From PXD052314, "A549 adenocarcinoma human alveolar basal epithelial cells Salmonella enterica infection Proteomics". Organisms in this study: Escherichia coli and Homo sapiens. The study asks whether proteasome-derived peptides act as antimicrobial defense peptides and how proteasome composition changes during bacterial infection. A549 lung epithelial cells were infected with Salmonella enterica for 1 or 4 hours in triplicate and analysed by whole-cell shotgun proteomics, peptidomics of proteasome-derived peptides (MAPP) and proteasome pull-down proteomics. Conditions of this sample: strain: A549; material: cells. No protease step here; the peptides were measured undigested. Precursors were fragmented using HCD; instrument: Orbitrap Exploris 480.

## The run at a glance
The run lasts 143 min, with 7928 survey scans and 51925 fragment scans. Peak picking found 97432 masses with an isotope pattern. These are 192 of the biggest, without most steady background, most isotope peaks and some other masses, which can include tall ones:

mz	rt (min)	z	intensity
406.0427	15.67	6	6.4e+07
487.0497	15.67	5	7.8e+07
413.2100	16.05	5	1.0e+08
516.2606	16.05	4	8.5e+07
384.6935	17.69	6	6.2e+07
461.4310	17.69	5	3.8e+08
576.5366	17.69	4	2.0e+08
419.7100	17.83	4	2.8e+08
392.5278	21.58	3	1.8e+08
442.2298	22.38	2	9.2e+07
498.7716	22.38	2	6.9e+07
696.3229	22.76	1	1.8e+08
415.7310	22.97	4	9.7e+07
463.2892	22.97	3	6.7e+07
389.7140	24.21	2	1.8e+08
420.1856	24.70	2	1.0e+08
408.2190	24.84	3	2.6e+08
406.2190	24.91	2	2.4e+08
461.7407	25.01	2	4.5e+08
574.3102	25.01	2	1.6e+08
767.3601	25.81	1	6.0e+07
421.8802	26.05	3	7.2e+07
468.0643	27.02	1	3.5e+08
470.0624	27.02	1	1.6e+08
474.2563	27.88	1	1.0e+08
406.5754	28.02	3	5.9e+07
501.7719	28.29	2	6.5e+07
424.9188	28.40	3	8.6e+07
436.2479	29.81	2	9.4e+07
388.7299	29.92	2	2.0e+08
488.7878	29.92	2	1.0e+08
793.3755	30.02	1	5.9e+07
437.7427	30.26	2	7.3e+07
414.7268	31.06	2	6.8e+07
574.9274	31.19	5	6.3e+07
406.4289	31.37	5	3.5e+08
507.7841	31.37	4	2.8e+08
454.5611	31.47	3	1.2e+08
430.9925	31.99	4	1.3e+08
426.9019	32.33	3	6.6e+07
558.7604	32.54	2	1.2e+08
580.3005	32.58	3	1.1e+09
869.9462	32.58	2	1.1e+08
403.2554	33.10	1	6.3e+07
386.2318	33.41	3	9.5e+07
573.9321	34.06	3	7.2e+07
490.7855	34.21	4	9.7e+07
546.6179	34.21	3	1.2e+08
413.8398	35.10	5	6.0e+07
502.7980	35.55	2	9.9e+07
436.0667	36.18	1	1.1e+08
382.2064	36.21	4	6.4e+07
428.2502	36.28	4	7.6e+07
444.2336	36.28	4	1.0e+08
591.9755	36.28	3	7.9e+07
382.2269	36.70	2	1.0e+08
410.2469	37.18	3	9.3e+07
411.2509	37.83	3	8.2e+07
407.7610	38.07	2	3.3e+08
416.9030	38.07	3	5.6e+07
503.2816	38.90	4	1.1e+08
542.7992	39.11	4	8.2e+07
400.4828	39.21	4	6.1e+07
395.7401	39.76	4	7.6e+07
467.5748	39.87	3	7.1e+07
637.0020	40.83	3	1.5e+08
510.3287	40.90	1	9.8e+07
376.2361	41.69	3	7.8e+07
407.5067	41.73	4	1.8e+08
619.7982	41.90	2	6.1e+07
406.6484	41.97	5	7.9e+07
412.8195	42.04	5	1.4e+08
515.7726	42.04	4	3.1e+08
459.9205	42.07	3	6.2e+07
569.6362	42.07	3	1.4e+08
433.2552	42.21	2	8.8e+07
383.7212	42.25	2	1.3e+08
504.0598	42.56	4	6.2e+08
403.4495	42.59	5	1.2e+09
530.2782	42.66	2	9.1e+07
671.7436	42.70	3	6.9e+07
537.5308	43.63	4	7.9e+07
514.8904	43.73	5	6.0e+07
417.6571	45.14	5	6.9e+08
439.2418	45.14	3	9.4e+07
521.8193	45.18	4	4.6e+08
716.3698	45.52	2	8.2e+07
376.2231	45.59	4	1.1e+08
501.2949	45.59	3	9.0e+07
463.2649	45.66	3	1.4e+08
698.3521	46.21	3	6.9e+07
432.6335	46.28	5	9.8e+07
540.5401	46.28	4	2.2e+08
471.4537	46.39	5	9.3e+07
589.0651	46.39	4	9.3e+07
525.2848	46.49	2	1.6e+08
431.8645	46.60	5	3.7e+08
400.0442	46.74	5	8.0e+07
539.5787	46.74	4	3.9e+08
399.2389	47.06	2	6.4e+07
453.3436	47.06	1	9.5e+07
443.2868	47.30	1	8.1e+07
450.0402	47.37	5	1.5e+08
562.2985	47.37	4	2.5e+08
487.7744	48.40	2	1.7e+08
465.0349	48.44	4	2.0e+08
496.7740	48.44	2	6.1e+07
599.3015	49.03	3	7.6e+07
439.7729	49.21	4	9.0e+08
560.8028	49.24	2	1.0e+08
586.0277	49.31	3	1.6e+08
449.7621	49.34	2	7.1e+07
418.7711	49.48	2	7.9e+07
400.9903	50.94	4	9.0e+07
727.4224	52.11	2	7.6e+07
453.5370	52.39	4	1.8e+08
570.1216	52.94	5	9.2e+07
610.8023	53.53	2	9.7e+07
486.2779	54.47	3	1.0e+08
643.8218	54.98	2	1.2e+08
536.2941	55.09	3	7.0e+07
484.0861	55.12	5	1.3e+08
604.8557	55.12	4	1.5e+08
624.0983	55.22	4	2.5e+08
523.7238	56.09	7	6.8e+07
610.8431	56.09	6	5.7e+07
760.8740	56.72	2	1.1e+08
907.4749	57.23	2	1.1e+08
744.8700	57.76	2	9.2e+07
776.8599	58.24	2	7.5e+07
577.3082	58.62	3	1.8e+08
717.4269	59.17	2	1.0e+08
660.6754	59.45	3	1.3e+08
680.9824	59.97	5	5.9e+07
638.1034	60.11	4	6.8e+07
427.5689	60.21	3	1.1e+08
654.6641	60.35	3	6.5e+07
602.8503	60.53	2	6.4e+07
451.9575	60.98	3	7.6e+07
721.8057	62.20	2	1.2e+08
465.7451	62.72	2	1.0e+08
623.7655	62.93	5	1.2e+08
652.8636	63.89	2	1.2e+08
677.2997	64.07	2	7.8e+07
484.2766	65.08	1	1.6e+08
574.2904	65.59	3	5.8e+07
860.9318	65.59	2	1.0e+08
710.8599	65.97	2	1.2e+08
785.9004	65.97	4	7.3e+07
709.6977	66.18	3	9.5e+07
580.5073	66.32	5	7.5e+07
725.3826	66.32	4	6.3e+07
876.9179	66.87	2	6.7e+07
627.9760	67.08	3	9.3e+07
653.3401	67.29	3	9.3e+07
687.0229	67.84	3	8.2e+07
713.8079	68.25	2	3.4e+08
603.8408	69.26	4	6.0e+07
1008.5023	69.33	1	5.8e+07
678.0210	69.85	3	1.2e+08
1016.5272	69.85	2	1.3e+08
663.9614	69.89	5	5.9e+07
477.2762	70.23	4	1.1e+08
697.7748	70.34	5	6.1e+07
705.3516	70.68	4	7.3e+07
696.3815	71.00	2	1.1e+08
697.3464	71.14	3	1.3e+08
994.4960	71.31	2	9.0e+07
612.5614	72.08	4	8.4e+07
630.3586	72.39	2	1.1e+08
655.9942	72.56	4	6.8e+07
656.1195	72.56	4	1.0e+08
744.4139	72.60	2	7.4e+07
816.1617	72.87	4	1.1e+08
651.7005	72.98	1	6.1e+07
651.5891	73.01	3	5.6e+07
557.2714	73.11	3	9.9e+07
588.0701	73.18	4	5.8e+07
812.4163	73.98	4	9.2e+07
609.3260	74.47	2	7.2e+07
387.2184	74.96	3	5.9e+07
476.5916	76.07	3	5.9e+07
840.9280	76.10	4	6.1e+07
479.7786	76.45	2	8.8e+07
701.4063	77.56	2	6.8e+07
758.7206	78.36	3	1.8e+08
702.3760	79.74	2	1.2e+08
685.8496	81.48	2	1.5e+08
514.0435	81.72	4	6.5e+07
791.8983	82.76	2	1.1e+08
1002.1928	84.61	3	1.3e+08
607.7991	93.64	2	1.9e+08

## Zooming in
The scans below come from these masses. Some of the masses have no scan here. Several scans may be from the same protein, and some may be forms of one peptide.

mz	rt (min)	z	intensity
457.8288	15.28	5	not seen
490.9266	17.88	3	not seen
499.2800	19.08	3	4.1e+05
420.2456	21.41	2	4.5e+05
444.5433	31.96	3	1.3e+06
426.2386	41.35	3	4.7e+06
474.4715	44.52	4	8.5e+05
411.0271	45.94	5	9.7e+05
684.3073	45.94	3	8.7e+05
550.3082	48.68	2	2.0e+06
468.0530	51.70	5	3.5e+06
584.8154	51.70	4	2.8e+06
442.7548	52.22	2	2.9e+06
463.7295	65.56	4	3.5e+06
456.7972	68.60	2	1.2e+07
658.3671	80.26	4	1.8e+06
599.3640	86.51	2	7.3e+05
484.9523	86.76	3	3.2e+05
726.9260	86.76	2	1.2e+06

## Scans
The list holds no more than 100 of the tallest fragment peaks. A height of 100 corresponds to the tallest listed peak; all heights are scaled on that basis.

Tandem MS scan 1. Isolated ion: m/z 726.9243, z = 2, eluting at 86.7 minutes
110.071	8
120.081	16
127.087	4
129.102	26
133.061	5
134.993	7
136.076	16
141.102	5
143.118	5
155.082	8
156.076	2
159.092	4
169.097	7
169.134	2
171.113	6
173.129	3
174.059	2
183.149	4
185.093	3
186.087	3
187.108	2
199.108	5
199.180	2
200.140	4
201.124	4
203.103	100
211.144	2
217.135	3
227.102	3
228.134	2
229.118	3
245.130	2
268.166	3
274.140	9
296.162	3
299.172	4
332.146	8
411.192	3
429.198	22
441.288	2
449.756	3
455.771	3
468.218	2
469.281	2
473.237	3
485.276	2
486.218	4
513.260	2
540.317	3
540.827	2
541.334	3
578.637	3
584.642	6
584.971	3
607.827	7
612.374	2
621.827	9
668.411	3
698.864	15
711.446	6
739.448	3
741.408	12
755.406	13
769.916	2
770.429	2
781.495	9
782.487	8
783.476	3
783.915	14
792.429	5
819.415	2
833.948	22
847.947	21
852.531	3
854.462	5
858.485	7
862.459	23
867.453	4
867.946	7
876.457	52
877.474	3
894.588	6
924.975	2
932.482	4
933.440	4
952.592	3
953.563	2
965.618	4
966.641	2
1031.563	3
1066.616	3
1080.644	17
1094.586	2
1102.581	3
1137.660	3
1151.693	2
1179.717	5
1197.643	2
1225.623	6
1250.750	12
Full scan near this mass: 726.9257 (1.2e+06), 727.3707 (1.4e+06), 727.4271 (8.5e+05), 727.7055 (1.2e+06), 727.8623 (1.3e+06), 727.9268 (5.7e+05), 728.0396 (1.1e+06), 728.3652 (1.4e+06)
Top candidate: GIQGLAKLIADVAPS
Confidence: confident, 99%
Protein: Flap endonuclease 1 (FEN1, P39748)
Ions assigned: 143.118 = a2, 171.113 = b2, 185.093 = y2-H2O, 203.103 = y2, 268.166 = int VAP, 274.140 = y3, 299.172 = b3, 469.281 = b5, 540.317 = b6, 540.827 = b11^2, 668.411 = b7, 781.495 = b8, 894.588 = b9, 965.618 = b10, 1080.644 = b11, 1137.660 = y12-NH3, 1179.717 = b12, 1250.750 = b13

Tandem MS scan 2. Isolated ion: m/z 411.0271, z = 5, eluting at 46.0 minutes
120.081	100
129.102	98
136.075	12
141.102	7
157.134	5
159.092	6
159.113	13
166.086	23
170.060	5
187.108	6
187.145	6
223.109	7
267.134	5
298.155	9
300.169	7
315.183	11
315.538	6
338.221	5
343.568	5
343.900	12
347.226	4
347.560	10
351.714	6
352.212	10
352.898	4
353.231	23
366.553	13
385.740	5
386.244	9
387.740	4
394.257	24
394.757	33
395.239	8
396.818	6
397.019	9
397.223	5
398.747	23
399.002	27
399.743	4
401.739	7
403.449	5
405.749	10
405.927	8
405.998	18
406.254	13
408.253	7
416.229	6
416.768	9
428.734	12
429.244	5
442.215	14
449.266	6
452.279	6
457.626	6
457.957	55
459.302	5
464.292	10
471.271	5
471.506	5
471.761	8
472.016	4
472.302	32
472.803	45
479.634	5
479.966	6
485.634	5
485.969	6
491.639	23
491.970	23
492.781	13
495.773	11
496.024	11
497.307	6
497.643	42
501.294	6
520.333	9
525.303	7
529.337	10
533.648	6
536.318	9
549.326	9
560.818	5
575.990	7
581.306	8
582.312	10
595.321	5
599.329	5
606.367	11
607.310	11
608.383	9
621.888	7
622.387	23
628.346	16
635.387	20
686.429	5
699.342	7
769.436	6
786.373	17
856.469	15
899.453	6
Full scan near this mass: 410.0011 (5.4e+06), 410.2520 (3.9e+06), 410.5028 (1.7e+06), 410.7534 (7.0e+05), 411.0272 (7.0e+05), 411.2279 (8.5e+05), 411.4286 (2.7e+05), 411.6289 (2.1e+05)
Top candidate: APSAIRENDIKSYFGRKV
Confidence: probable, 90%
Protein: Flap endonuclease 1 (FEN1, P39748)
Ions assigned: 120.081 = immonium F, 136.075 = immonium Y, 141.102 = a2, 366.553 = y9^3, 396.818 = y17^5, 397.019 = y17^5 M+1, 397.223 = y17^5 M+2, 428.734 = y7^2, 459.302 = y4, 492.781 = y8^2, 549.326 = y9^2, 599.329 = y15^3, 606.367 = y5, 628.346 = y16^3, 769.436 = y6, 856.469 = y7

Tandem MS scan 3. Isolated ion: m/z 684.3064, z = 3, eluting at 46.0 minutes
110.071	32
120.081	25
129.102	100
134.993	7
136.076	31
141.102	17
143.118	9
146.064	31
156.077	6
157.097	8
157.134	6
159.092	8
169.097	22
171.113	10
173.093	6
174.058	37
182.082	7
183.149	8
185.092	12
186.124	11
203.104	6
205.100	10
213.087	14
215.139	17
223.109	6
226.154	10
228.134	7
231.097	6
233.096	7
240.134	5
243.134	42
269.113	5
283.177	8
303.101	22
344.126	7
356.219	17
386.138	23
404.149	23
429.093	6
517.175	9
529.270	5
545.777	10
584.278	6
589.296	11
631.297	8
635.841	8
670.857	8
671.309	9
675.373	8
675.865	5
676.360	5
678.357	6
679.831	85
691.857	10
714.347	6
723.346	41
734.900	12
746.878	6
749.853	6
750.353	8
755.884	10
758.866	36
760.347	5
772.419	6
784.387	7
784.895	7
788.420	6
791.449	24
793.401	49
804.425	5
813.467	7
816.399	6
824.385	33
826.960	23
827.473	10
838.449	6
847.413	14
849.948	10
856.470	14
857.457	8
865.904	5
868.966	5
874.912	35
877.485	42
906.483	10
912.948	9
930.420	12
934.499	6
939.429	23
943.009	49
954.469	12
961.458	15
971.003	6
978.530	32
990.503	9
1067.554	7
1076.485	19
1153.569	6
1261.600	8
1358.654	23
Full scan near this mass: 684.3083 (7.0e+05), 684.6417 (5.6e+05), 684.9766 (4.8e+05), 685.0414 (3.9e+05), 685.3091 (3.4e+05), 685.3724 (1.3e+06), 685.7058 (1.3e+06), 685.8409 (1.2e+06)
Top candidate: [Acetyl]-METMASPGKDNYRMKSY
Confidence: confident, 99%
Protein: Importin subunit alpha-7 (KPNA6, O60684)
Ions assigned: 136.076 = immonium Y, 146.064 = a1, 174.058 = b1, 182.082 = y1, 269.113 = y2, 283.177 = int PGK, 303.101 = b2, 386.138 = b3-H2O, 404.149 = b3, 517.175 = b4-H2O, 679.831 = y11^2, 714.347 = y12-H2O^2, 723.346 = y12^2, 749.853 = y13-H2O^2, 750.353 = y13-NH3^2, 758.866 = y13^2, 824.385 = y14^2, 847.413 = y6, 865.904 = y15-H2O^2, 874.912 = y15^2, 930.420 = y16-H2O^2, 939.429 = y16^2, 961.458 = y7, 1076.485 = y8, 1261.600 = y10, 1358.654 = y11

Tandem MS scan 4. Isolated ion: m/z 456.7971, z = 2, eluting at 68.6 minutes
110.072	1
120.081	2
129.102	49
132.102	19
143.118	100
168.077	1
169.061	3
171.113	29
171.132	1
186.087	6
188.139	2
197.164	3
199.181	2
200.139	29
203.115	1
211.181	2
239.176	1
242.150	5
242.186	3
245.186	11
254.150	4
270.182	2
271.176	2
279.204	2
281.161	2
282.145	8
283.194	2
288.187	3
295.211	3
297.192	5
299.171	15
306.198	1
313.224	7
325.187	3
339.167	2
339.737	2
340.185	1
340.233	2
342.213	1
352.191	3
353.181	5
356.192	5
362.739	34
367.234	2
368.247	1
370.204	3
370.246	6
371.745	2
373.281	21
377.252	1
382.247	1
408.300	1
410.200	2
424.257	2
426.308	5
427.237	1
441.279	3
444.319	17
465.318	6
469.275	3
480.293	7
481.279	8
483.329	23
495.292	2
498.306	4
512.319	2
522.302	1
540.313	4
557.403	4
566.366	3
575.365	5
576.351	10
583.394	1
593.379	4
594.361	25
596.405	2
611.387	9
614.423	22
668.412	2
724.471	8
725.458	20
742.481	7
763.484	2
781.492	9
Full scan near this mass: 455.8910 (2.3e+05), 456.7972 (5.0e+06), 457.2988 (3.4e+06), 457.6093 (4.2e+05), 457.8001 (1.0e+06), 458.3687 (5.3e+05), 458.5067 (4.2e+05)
Relative to scan 1, this peptide measures about 540.25 Da lighter. Shared peaks include that scan's b2, b3, b5, b6, b7 and b8.
Top candidate: GIQGLAKLI
Confidence: confident, 99%
Protein: Flap endonuclease 1 (FEN1, P39748)
Ions assigned: 132.102 = y1, 143.118 = a2, 171.113 = b2, 186.087 = int QG, 200.139 = int AK, 242.150 = int IQ, 242.186 = int KL, 245.186 = y2, 271.176 = a3, 279.204 = y5^2, 281.161 = b3-H2O, 282.145 = b3-NH3, 299.171 = b3, 313.224 = int LAK, 339.167 = b4-NH3, 356.192 = b4, 370.246 = int GLAK, 371.745 = y7^2, 373.281 = y3, 382.247 = b8-H2O^2, 426.308 = y4-H2O, 441.279 = a5, 444.319 = y4, 469.275 = b5, 512.319 = a6, 522.302 = b6-H2O, 540.313 = b6, 557.403 = y5, 614.423 = y6, 668.412 = b7, 725.458 = y7-NH3, 742.481 = y7, 763.484 = b8-H2O, 781.492 = b8

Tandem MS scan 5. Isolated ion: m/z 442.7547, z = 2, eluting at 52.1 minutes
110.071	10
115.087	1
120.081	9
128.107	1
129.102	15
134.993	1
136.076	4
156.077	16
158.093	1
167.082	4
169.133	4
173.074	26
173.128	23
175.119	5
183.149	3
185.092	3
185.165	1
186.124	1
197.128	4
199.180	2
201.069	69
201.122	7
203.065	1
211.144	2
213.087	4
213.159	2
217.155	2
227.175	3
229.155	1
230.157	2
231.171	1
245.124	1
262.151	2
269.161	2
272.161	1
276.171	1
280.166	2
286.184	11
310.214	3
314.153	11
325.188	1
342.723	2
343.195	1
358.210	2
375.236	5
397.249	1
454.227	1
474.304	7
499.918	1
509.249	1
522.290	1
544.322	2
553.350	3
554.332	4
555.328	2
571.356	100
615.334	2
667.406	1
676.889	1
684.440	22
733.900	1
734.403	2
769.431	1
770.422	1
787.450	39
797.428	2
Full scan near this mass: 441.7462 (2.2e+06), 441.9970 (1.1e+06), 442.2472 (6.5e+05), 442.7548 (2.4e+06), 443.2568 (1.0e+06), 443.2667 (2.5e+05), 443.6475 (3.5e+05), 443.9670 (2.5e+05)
Top candidate: PCLPVLSR
Confidence: confident, 99%
Protein: Importin subunit alpha-7 (KPNA6, O60684)
Ions assigned: 158.093 = y1-NH3, 169.133 = int PV-CO, 173.074 = a2, 173.128 = int LS-CO, 175.119 = y1, 183.149 = int LP-CO, 185.165 = int VL-CO, 197.128 = int PV, 201.069 = b2, 201.122 = int LS, 211.144 = int LP, 213.159 = int VL, 245.124 = y2-NH3, 262.151 = y2, 286.184 = y5^2, 310.214 = int LPV, 314.153 = b3, 342.723 = y6^2, 358.210 = y3-NH3, 375.236 = y3, 474.304 = y4, 553.350 = y5-H2O, 554.332 = y5-NH3, 571.356 = y5, 684.440 = y6, 770.422 = y7-NH3, 787.450 = y7

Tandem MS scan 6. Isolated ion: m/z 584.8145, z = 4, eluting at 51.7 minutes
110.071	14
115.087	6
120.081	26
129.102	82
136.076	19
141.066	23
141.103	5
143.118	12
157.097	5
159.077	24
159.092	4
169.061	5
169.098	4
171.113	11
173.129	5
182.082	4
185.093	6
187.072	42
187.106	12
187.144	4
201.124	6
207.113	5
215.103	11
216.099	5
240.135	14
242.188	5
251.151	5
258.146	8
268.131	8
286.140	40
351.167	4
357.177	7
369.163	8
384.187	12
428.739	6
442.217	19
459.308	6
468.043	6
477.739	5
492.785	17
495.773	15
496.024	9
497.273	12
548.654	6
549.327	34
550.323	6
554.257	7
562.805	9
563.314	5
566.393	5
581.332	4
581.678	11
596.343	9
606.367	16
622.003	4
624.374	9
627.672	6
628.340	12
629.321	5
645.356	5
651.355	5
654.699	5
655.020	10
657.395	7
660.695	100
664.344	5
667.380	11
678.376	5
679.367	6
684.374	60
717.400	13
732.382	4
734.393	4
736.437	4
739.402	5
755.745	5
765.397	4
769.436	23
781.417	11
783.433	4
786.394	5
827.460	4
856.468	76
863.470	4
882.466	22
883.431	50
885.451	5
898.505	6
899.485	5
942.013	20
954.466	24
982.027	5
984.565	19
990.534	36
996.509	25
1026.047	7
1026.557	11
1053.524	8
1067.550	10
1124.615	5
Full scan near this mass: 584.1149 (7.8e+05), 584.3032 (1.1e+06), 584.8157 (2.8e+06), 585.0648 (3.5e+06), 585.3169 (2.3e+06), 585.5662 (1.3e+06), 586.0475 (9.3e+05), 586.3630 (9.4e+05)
Against scan 2, the neutral mass is about 285.13 Da heavier. Recurring here: that scan's y4, y5, y6, y7, y7^2, y8^2, y9^2 and y16^3.
Top candidate: ADVAPSAIRENDIKSYFGRKV
Confidence: confident, 99%
Protein: Flap endonuclease 1 (FEN1, P39748)
Ions assigned: 120.081 = immonium F, 136.076 = immonium Y, 141.103 = int AP-CO, 143.118 = int VA-CO, 157.097 = int PS-CO, 159.077 = a2, 169.061 = b2-H2O, 169.098 = int AP, 171.113 = int VA, 185.093 = int PS, 187.072 = b2, 187.106 = int DV-CO, 215.103 = int DV, 242.188 = int IK, 258.146 = a3, 268.131 = b3-H2O, 286.140 = b3, 357.177 = b4, 428.739 = y7^2, 459.308 = y4, 492.785 = y8^2, 549.327 = y9^2, 606.367 = y5, 628.340 = y16^3, 660.695 = y17^3, 684.374 = y18^3, 717.400 = y19^3, 732.382 = b14-NH3^2, 755.745 = y20^3, 769.436 = y6, 856.468 = y7, 863.470 = b9-H2O, 898.505 = y15^2, 942.013 = y16^2, 982.027 = y17-NH3^2, 984.565 = y8, 990.534 = y17^2, 1026.047 = y18^2, 1026.557 = y18^2 M+1

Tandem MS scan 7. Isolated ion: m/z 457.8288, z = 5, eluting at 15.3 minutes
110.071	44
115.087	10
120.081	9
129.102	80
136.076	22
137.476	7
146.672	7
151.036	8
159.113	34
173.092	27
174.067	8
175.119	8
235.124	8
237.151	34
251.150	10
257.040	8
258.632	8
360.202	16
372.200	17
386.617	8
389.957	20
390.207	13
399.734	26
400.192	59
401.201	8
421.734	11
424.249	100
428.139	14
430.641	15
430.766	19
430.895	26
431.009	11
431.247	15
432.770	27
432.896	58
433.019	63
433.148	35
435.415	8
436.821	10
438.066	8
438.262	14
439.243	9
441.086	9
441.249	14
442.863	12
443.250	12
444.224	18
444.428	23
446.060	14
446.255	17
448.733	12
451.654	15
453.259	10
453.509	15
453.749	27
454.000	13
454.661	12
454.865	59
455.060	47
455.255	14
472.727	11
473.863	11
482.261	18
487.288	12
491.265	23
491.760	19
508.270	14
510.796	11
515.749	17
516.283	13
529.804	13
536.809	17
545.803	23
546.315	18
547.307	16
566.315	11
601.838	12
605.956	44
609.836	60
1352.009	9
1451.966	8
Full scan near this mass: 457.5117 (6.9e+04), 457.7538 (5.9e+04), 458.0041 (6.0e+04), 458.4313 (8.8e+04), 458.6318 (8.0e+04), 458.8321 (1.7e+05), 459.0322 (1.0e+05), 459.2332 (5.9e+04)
Top candidate: unidentified

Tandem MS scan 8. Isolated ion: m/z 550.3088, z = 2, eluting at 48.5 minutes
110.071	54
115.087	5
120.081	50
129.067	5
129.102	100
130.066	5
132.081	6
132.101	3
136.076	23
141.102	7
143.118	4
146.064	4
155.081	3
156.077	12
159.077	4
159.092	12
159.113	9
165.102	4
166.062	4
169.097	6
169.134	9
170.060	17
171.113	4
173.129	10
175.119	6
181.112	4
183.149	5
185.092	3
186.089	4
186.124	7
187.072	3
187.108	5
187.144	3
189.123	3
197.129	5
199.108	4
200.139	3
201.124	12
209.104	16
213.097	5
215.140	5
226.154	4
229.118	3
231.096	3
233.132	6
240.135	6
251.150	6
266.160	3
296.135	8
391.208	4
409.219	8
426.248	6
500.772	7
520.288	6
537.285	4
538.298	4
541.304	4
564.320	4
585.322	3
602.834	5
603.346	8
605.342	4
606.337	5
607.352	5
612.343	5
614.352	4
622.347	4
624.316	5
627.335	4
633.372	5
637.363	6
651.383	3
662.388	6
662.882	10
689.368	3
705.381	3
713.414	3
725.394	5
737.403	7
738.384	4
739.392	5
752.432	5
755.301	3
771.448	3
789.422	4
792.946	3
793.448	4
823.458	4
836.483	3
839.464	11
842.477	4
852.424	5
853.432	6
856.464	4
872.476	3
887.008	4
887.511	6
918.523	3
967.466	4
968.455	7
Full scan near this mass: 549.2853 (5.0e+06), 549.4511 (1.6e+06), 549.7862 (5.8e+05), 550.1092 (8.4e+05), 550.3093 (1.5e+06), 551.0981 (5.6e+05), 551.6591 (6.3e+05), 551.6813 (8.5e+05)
Top candidate: no reliable match

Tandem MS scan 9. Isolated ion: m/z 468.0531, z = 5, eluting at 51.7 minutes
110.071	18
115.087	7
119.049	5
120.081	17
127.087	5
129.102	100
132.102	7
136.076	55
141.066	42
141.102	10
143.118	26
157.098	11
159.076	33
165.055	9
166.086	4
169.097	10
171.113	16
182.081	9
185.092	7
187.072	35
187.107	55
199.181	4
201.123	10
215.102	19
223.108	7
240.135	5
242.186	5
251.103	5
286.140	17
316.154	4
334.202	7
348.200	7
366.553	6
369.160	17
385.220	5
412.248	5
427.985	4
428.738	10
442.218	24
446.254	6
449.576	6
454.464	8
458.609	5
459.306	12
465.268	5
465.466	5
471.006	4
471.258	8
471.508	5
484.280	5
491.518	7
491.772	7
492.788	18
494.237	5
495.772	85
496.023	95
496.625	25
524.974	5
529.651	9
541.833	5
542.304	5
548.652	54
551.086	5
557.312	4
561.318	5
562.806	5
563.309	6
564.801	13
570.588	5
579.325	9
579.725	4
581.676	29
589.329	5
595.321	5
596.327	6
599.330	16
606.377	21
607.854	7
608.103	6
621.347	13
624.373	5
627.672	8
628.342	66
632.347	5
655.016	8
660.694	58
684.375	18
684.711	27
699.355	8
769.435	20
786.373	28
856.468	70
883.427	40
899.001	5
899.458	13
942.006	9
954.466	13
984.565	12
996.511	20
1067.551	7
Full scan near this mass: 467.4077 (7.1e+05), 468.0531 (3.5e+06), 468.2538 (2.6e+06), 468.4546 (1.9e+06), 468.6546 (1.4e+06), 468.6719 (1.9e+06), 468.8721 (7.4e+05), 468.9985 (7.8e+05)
Same neutral mass as scan 6, at another charge and at about the same time. The peaks in common include scan 6's y7, y7^2, y8, y8^2, y16^2, y16^3, y17^3 and y18^3.
Top candidate: ADVAPSAIRENDIKSYFGRKV
Confidence: confident, 99%
Protein: Flap endonuclease 1 (FEN1, P39748)
Ions assigned: 120.081 = immonium F, 136.076 = immonium Y, 159.076 = a2, 187.072 = b2, 286.140 = b3, 366.553 = y9^3, 385.220 = y6^2, 428.738 = y7^2, 459.306 = y4, 471.258 = int NDIK, 484.280 = y8-NH3^2, 492.788 = y8^2, 599.330 = y15^3, 606.377 = y5, 628.342 = y16^3, 660.694 = y17^3, 684.375 = y18^3, 684.711 = y18^3 M+1, 769.435 = y6, 856.468 = y7, 942.006 = y16^2, 984.565 = y8

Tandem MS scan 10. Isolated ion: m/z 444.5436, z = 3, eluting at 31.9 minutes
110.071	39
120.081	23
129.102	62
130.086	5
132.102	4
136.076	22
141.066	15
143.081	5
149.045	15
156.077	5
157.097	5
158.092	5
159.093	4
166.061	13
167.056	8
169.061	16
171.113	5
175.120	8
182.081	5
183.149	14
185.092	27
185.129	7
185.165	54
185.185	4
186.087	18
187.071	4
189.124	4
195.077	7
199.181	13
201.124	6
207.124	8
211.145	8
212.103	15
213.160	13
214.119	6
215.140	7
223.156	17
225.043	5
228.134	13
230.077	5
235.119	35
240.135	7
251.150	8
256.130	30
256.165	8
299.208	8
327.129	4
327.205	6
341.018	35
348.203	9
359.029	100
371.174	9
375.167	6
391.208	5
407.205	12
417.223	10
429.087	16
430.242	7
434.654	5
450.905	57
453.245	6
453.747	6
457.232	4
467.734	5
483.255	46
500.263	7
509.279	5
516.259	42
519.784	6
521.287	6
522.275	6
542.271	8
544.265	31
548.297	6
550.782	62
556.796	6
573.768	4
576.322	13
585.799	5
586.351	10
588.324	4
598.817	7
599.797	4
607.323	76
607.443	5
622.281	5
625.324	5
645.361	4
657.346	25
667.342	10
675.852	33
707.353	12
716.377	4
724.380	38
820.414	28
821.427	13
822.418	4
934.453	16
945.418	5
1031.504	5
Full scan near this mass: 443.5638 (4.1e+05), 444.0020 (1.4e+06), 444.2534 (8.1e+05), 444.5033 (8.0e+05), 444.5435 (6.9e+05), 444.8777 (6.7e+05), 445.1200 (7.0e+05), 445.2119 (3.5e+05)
Top candidate: ANDPNYLHRMT
Confidence: confident, 99%
Protein: Serine/threonine-protein phosphatase 2A 65 kDa regulatory subunit A beta isoform (PPP2R1B, P30154)
Ions assigned: 110.071 = immonium H, 136.076 = immonium Y, 158.092 = a2, 169.061 = b2-NH3, 186.087 = b2, 407.205 = y3, 467.734 = y7^2, 516.259 = y8^2, 544.265 = y4, 573.768 = y9^2, 622.281 = y10-NH3^2, 657.346 = y5, 820.414 = y6, 934.453 = y7, 1031.504 = y8

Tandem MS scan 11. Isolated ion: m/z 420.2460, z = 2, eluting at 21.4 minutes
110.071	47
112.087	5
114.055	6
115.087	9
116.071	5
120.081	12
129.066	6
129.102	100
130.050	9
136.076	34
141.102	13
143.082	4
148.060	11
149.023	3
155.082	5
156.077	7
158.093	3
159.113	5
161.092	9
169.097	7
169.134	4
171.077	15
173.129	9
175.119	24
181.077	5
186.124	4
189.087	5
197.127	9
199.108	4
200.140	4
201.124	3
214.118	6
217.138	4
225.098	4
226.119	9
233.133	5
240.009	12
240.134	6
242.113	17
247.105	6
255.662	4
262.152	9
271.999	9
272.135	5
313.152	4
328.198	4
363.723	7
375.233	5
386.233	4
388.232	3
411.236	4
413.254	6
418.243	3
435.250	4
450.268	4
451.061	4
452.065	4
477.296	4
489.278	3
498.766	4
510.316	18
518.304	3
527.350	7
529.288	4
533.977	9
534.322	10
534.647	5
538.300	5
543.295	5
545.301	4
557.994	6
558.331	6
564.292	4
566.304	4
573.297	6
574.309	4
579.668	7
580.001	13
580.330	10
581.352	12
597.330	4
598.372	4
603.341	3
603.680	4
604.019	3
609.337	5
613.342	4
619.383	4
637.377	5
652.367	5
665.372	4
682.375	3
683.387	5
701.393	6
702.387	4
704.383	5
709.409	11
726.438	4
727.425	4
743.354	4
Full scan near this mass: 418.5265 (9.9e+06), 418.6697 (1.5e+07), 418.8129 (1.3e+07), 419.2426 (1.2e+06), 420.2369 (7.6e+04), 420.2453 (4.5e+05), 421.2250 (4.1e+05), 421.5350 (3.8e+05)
Top candidate: [Acetyl]-AGAAPRVR
Confidence: confident, 99%
Protein: Fanconi anemia core complex-associated protein 100 (FAAP100, Q0VG06)
Ions assigned: 112.087 = immonium R-NH3, 114.055 = b1, 143.082 = a2, 158.093 = y1-NH3, 171.077 = b2, 175.119 = y1, 214.118 = a3, 240.134 = int AAP, 242.113 = b3, 255.662 = y4-NH3^2, 313.152 = b4, 363.723 = y7^2, 411.236 = p-H2O^2, 510.316 = y4-NH3, 527.350 = y4, 566.304 = b6, 581.352 = y5-NH3, 598.372 = y5, 637.377 = a7, 665.372 = b7, 709.409 = y7-NH3, 726.438 = y7

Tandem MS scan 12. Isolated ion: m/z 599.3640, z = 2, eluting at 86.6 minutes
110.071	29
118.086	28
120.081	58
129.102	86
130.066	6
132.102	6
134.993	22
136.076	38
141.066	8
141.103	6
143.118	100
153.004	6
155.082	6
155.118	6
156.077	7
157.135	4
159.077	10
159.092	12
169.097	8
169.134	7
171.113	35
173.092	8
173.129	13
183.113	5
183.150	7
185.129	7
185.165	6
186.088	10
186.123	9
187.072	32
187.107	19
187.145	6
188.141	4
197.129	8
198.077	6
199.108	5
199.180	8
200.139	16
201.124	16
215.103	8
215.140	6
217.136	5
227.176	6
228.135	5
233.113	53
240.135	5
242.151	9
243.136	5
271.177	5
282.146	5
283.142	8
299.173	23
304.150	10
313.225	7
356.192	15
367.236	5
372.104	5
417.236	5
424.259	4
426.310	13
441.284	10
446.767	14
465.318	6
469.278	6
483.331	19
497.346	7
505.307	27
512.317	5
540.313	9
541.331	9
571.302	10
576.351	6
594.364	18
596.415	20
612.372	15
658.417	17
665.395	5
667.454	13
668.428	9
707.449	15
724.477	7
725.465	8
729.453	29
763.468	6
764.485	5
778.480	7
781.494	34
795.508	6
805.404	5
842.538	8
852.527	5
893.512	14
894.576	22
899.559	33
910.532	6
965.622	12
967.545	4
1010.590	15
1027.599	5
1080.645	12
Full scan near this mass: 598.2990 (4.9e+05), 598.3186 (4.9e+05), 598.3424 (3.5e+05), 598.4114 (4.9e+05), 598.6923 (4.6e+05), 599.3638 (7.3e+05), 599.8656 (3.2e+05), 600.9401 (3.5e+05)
Compared with scan 1, the neutral mass is about 255.12 Da lighter. The peaks in common include scan 1's b2, b3, b5, b6, b8, b9, b10 and b11.
Top candidate: GIQGLAKLIADV
Confidence: confident, 99%
Protein: Flap endonuclease 1 (FEN1, P39748)
Ions assigned: 118.086 = y1, 143.118 = a2, 171.113 = b2, 215.103 = y2-H2O, 233.113 = y2, 242.151 = int GLA, 271.177 = a3, 282.146 = b3-NH3, 299.173 = b3, 304.150 = y3, 313.225 = int LAK, 356.192 = b4, 417.236 = y4, 426.310 = int LAKL, 441.284 = y9-H2O^2, 469.278 = b5, 505.307 = y10-H2O^2, 512.317 = a6, 540.313 = b6, 658.417 = y6, 729.453 = y7, 781.494 = b8, 842.538 = y8, 894.576 = b9, 899.559 = y9, 965.622 = b10, 1010.590 = y10-NH3, 1080.645 = b11

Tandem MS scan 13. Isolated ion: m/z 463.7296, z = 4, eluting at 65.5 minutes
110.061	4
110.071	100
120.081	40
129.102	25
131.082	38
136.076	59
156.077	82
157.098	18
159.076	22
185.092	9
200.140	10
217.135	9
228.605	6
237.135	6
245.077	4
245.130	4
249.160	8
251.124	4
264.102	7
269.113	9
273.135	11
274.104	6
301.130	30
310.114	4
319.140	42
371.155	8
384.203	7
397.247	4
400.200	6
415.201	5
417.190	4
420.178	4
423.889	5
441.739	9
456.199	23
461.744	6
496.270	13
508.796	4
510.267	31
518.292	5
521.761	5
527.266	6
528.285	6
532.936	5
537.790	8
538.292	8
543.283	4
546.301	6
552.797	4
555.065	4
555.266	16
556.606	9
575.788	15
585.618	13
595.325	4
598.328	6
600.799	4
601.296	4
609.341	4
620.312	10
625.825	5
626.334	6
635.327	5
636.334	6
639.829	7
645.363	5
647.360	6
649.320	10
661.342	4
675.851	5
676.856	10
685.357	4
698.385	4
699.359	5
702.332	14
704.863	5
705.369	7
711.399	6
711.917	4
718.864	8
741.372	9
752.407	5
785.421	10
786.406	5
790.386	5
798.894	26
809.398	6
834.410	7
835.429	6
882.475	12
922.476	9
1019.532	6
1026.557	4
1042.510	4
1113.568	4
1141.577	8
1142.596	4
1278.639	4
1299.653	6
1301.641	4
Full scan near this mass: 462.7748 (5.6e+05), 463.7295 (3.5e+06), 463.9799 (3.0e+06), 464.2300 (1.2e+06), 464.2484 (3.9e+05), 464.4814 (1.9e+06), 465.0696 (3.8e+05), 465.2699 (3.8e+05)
Top candidate: PSADELLRHMFVHYH
Confidence: confident, 99%
Protein: Mitogen-activated protein kinase kinase kinase 2 (MAP3K2, Q9Y2U5)
Ions assigned: 110.071 = immonium H, 120.081 = immonium F, 131.082 = int SA-CO, 136.076 = immonium Y, 156.077 = y1, 157.098 = a2, 159.076 = int SA, 185.092 = b2, 228.605 = y3^2, 237.135 = int VH, 245.077 = int DE, 274.104 = int SAD, 301.130 = y2-H2O, 319.140 = y2, 371.155 = b4, 384.203 = int FVH, 400.200 = int VHY, 417.190 = y6^2, 441.739 = b8^2, 456.199 = y3, 510.267 = b9^2, 532.936 = y12^3, 538.292 = int LRHM, 555.266 = y4, 556.606 = y13^3, 575.788 = b10^2, 585.618 = y14^3, 620.312 = y9^2, 649.320 = b11^2, 676.856 = y10^2, 702.332 = y5, 741.372 = y11^2, 790.386 = y12-NH3^2, 798.894 = y12^2, 834.410 = y13^2, 882.475 = b8, 1019.532 = b9

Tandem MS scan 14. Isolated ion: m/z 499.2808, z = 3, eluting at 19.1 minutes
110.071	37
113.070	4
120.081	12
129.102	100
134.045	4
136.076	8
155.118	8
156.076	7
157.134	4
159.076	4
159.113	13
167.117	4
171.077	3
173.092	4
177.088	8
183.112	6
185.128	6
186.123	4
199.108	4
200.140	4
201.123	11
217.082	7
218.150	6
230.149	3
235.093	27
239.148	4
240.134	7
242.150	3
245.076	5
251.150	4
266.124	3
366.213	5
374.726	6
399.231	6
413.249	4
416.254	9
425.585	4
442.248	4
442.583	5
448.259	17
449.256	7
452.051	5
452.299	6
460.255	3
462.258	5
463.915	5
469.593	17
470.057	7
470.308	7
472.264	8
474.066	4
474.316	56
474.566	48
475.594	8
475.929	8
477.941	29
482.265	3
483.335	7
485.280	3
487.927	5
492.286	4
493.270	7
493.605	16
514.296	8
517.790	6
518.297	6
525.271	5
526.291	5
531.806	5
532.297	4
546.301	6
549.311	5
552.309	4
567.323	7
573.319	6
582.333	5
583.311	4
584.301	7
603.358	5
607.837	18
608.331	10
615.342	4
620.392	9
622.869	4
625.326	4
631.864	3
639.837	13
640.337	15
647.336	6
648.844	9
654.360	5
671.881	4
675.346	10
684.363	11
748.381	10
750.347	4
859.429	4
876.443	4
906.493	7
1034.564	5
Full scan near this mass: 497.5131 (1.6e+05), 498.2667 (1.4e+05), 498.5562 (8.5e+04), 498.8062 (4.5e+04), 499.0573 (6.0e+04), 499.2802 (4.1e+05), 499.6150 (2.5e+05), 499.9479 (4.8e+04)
Top candidate: KALGIHQTGQKVTD
Confidence: confident, 99%
Protein: Transcriptional regulator QRICH1 (QRICH1, Q2TAL8)
Ions assigned: 110.071 = immonium H, 134.045 = y1, 183.112 = b2-NH3, 200.140 = b2, 217.082 = y2-H2O, 235.093 = y2, 242.150 = int ALG, 366.213 = b7-NH3^2, 374.726 = b7^2, 413.249 = int GQKV, 462.258 = y4, 483.335 = b5, 493.270 = p-H2O^3, 493.605 = p-NH3^3, 517.790 = b10^2, 573.319 = b11-NH3^2, 583.311 = y11-H2O^2, 603.358 = b6-NH3, 620.392 = b6, 622.869 = b12-NH3^2, 639.837 = y12-H2O^2, 640.337 = y12-NH3^2, 647.336 = y6, 648.844 = y12^2, 684.363 = y13^2, 748.381 = y7, 859.429 = y8-NH3, 876.443 = y8, 1034.564 = b10

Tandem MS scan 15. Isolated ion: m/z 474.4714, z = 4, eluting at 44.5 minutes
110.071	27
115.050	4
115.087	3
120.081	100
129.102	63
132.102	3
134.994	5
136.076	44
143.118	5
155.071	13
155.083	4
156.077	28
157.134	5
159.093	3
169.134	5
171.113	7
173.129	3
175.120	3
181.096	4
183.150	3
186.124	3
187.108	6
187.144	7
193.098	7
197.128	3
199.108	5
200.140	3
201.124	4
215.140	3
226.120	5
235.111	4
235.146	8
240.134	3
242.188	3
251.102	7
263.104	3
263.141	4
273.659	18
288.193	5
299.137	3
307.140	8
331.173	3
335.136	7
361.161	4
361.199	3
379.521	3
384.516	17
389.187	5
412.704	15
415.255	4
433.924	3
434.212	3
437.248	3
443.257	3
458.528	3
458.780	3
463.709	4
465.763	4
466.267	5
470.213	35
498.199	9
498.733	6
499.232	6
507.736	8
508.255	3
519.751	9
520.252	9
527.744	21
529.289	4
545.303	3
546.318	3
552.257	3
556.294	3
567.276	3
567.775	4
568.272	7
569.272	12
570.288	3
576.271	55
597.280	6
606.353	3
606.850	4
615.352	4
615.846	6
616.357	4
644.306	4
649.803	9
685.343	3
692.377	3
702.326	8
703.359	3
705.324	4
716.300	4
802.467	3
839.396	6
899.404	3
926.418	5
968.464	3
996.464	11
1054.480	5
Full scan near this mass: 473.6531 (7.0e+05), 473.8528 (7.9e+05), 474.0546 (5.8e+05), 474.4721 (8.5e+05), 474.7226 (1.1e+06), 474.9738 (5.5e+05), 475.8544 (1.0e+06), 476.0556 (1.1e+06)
Top candidate: GGGYYVFPGASHNRFEH
Confidence: confident, 99%
Protein: Deoxynucleoside triphosphate triphosphohydrolase SAMHD1 (SAMHD1, Q9Y3Z3)
Ions assigned: 110.071 = immonium H, 115.050 = b2, 120.081 = immonium F, 136.076 = immonium Y, 155.083 = int PG, 156.077 = y1, 226.120 = int PGA, 235.146 = int YV-CO, 263.141 = int YV, 307.140 = a4, 335.136 = b4, 384.516 = y10^3, 463.709 = y7^2, 470.213 = p-NH3^4, 498.199 = b5, 499.232 = y8^2, 527.744 = y9^2, 567.276 = y10-H2O^2, 570.288 = y4-H2O, 576.271 = y10^2, 597.280 = b12^2, 649.803 = y11^2, 702.326 = y5, 839.396 = y6, 926.418 = y7, 1054.480 = y9

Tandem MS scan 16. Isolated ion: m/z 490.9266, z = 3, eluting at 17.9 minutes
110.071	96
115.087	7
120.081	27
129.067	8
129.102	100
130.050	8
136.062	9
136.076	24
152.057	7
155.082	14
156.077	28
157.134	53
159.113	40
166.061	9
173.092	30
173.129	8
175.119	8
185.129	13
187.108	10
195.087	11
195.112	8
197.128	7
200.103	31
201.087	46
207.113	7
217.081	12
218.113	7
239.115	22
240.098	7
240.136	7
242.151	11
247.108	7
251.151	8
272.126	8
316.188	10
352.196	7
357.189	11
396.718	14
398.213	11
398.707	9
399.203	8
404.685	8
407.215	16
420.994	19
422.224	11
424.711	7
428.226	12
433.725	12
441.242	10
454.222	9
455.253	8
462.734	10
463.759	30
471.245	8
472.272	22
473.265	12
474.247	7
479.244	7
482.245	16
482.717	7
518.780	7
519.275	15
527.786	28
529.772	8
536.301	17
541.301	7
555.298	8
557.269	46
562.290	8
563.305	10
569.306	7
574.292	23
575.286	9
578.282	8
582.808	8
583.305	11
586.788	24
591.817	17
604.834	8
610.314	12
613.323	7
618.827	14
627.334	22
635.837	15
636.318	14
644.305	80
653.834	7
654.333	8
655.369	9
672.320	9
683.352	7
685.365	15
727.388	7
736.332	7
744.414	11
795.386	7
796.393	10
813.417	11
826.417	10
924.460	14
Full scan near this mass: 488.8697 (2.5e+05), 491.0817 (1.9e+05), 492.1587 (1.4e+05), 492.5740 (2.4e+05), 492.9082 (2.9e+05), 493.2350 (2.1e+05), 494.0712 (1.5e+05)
Top candidate: RAEAEKQLQQAQA
Confidence: confident, 99%
Protein: Flap endonuclease 1 (FEN1, P39748)
Ions assigned: 200.103 = y2-H2O, 201.087 = y2-NH3, 218.113 = y2, 272.126 = y3-NH3, 357.189 = b3, 398.213 = b7-H2O^2, 407.215 = b7^2, 428.226 = b4, 463.759 = b8^2, 518.780 = b9-H2O^2, 519.275 = b9-NH3^2, 527.786 = b9^2, 557.269 = b5, 582.808 = b10-H2O^2, 583.305 = b10-NH3^2, 591.817 = b10^2, 618.827 = b11-NH3^2, 627.334 = b11^2, 685.365 = b6, 796.393 = b7-NH3, 813.417 = b7

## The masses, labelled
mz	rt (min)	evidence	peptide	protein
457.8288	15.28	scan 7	unknown	-
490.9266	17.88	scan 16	RAEAEKQLQQAQA	FEN1
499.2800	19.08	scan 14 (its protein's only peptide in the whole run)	KALGIHQTGQKVTD	QRICH1 (rests on one peptide)
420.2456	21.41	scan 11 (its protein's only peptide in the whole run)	[Acetyl]-AGAAPRVR	FAAP100 (rests on one peptide)
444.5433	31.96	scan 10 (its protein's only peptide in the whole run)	ANDPNYLHRMT	PPP2R1B (rests on one peptide)
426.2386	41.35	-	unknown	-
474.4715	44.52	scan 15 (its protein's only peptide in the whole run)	GGGYYVFPGASHNRFEH	SAMHD1 (rests on one peptide)
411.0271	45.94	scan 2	APSAIRENDIKSYFGRKV	FEN1
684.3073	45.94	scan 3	[Acetyl]-METMASPGKDNYRMKSY	KPNA6
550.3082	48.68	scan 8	unknown	-
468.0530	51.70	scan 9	ADVAPSAIRENDIKSYFGRKV	FEN1
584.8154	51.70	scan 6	ADVAPSAIRENDIKSYFGRKV	FEN1
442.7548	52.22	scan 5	PCLPVLSR	KPNA6
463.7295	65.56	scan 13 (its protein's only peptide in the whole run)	PSADELLRHMFVHYH	MAP3K2 (rests on one peptide)
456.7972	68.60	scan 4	GIQGLAKLI	FEN1
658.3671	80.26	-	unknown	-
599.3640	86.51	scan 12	GIQGLAKLIADV	FEN1
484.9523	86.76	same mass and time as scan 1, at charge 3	GIQGLAKLIADVAPS	FEN1
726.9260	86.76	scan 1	GIQGLAKLIADVAPS	FEN1

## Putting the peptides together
- Scans 1, 2, 4, 6, 9, 12 and 16: 6 peptides of Flap endonuclease 1 (FEN1, P39748). These scans cover residues 2-31 and 104-116 of its 380 residues.
- Scans 3 and 5: 2 peptides of Importin subunit alpha-7 (KPNA6, O60684). These scans cover residues 1-17 and 252-259 of its 536 residues.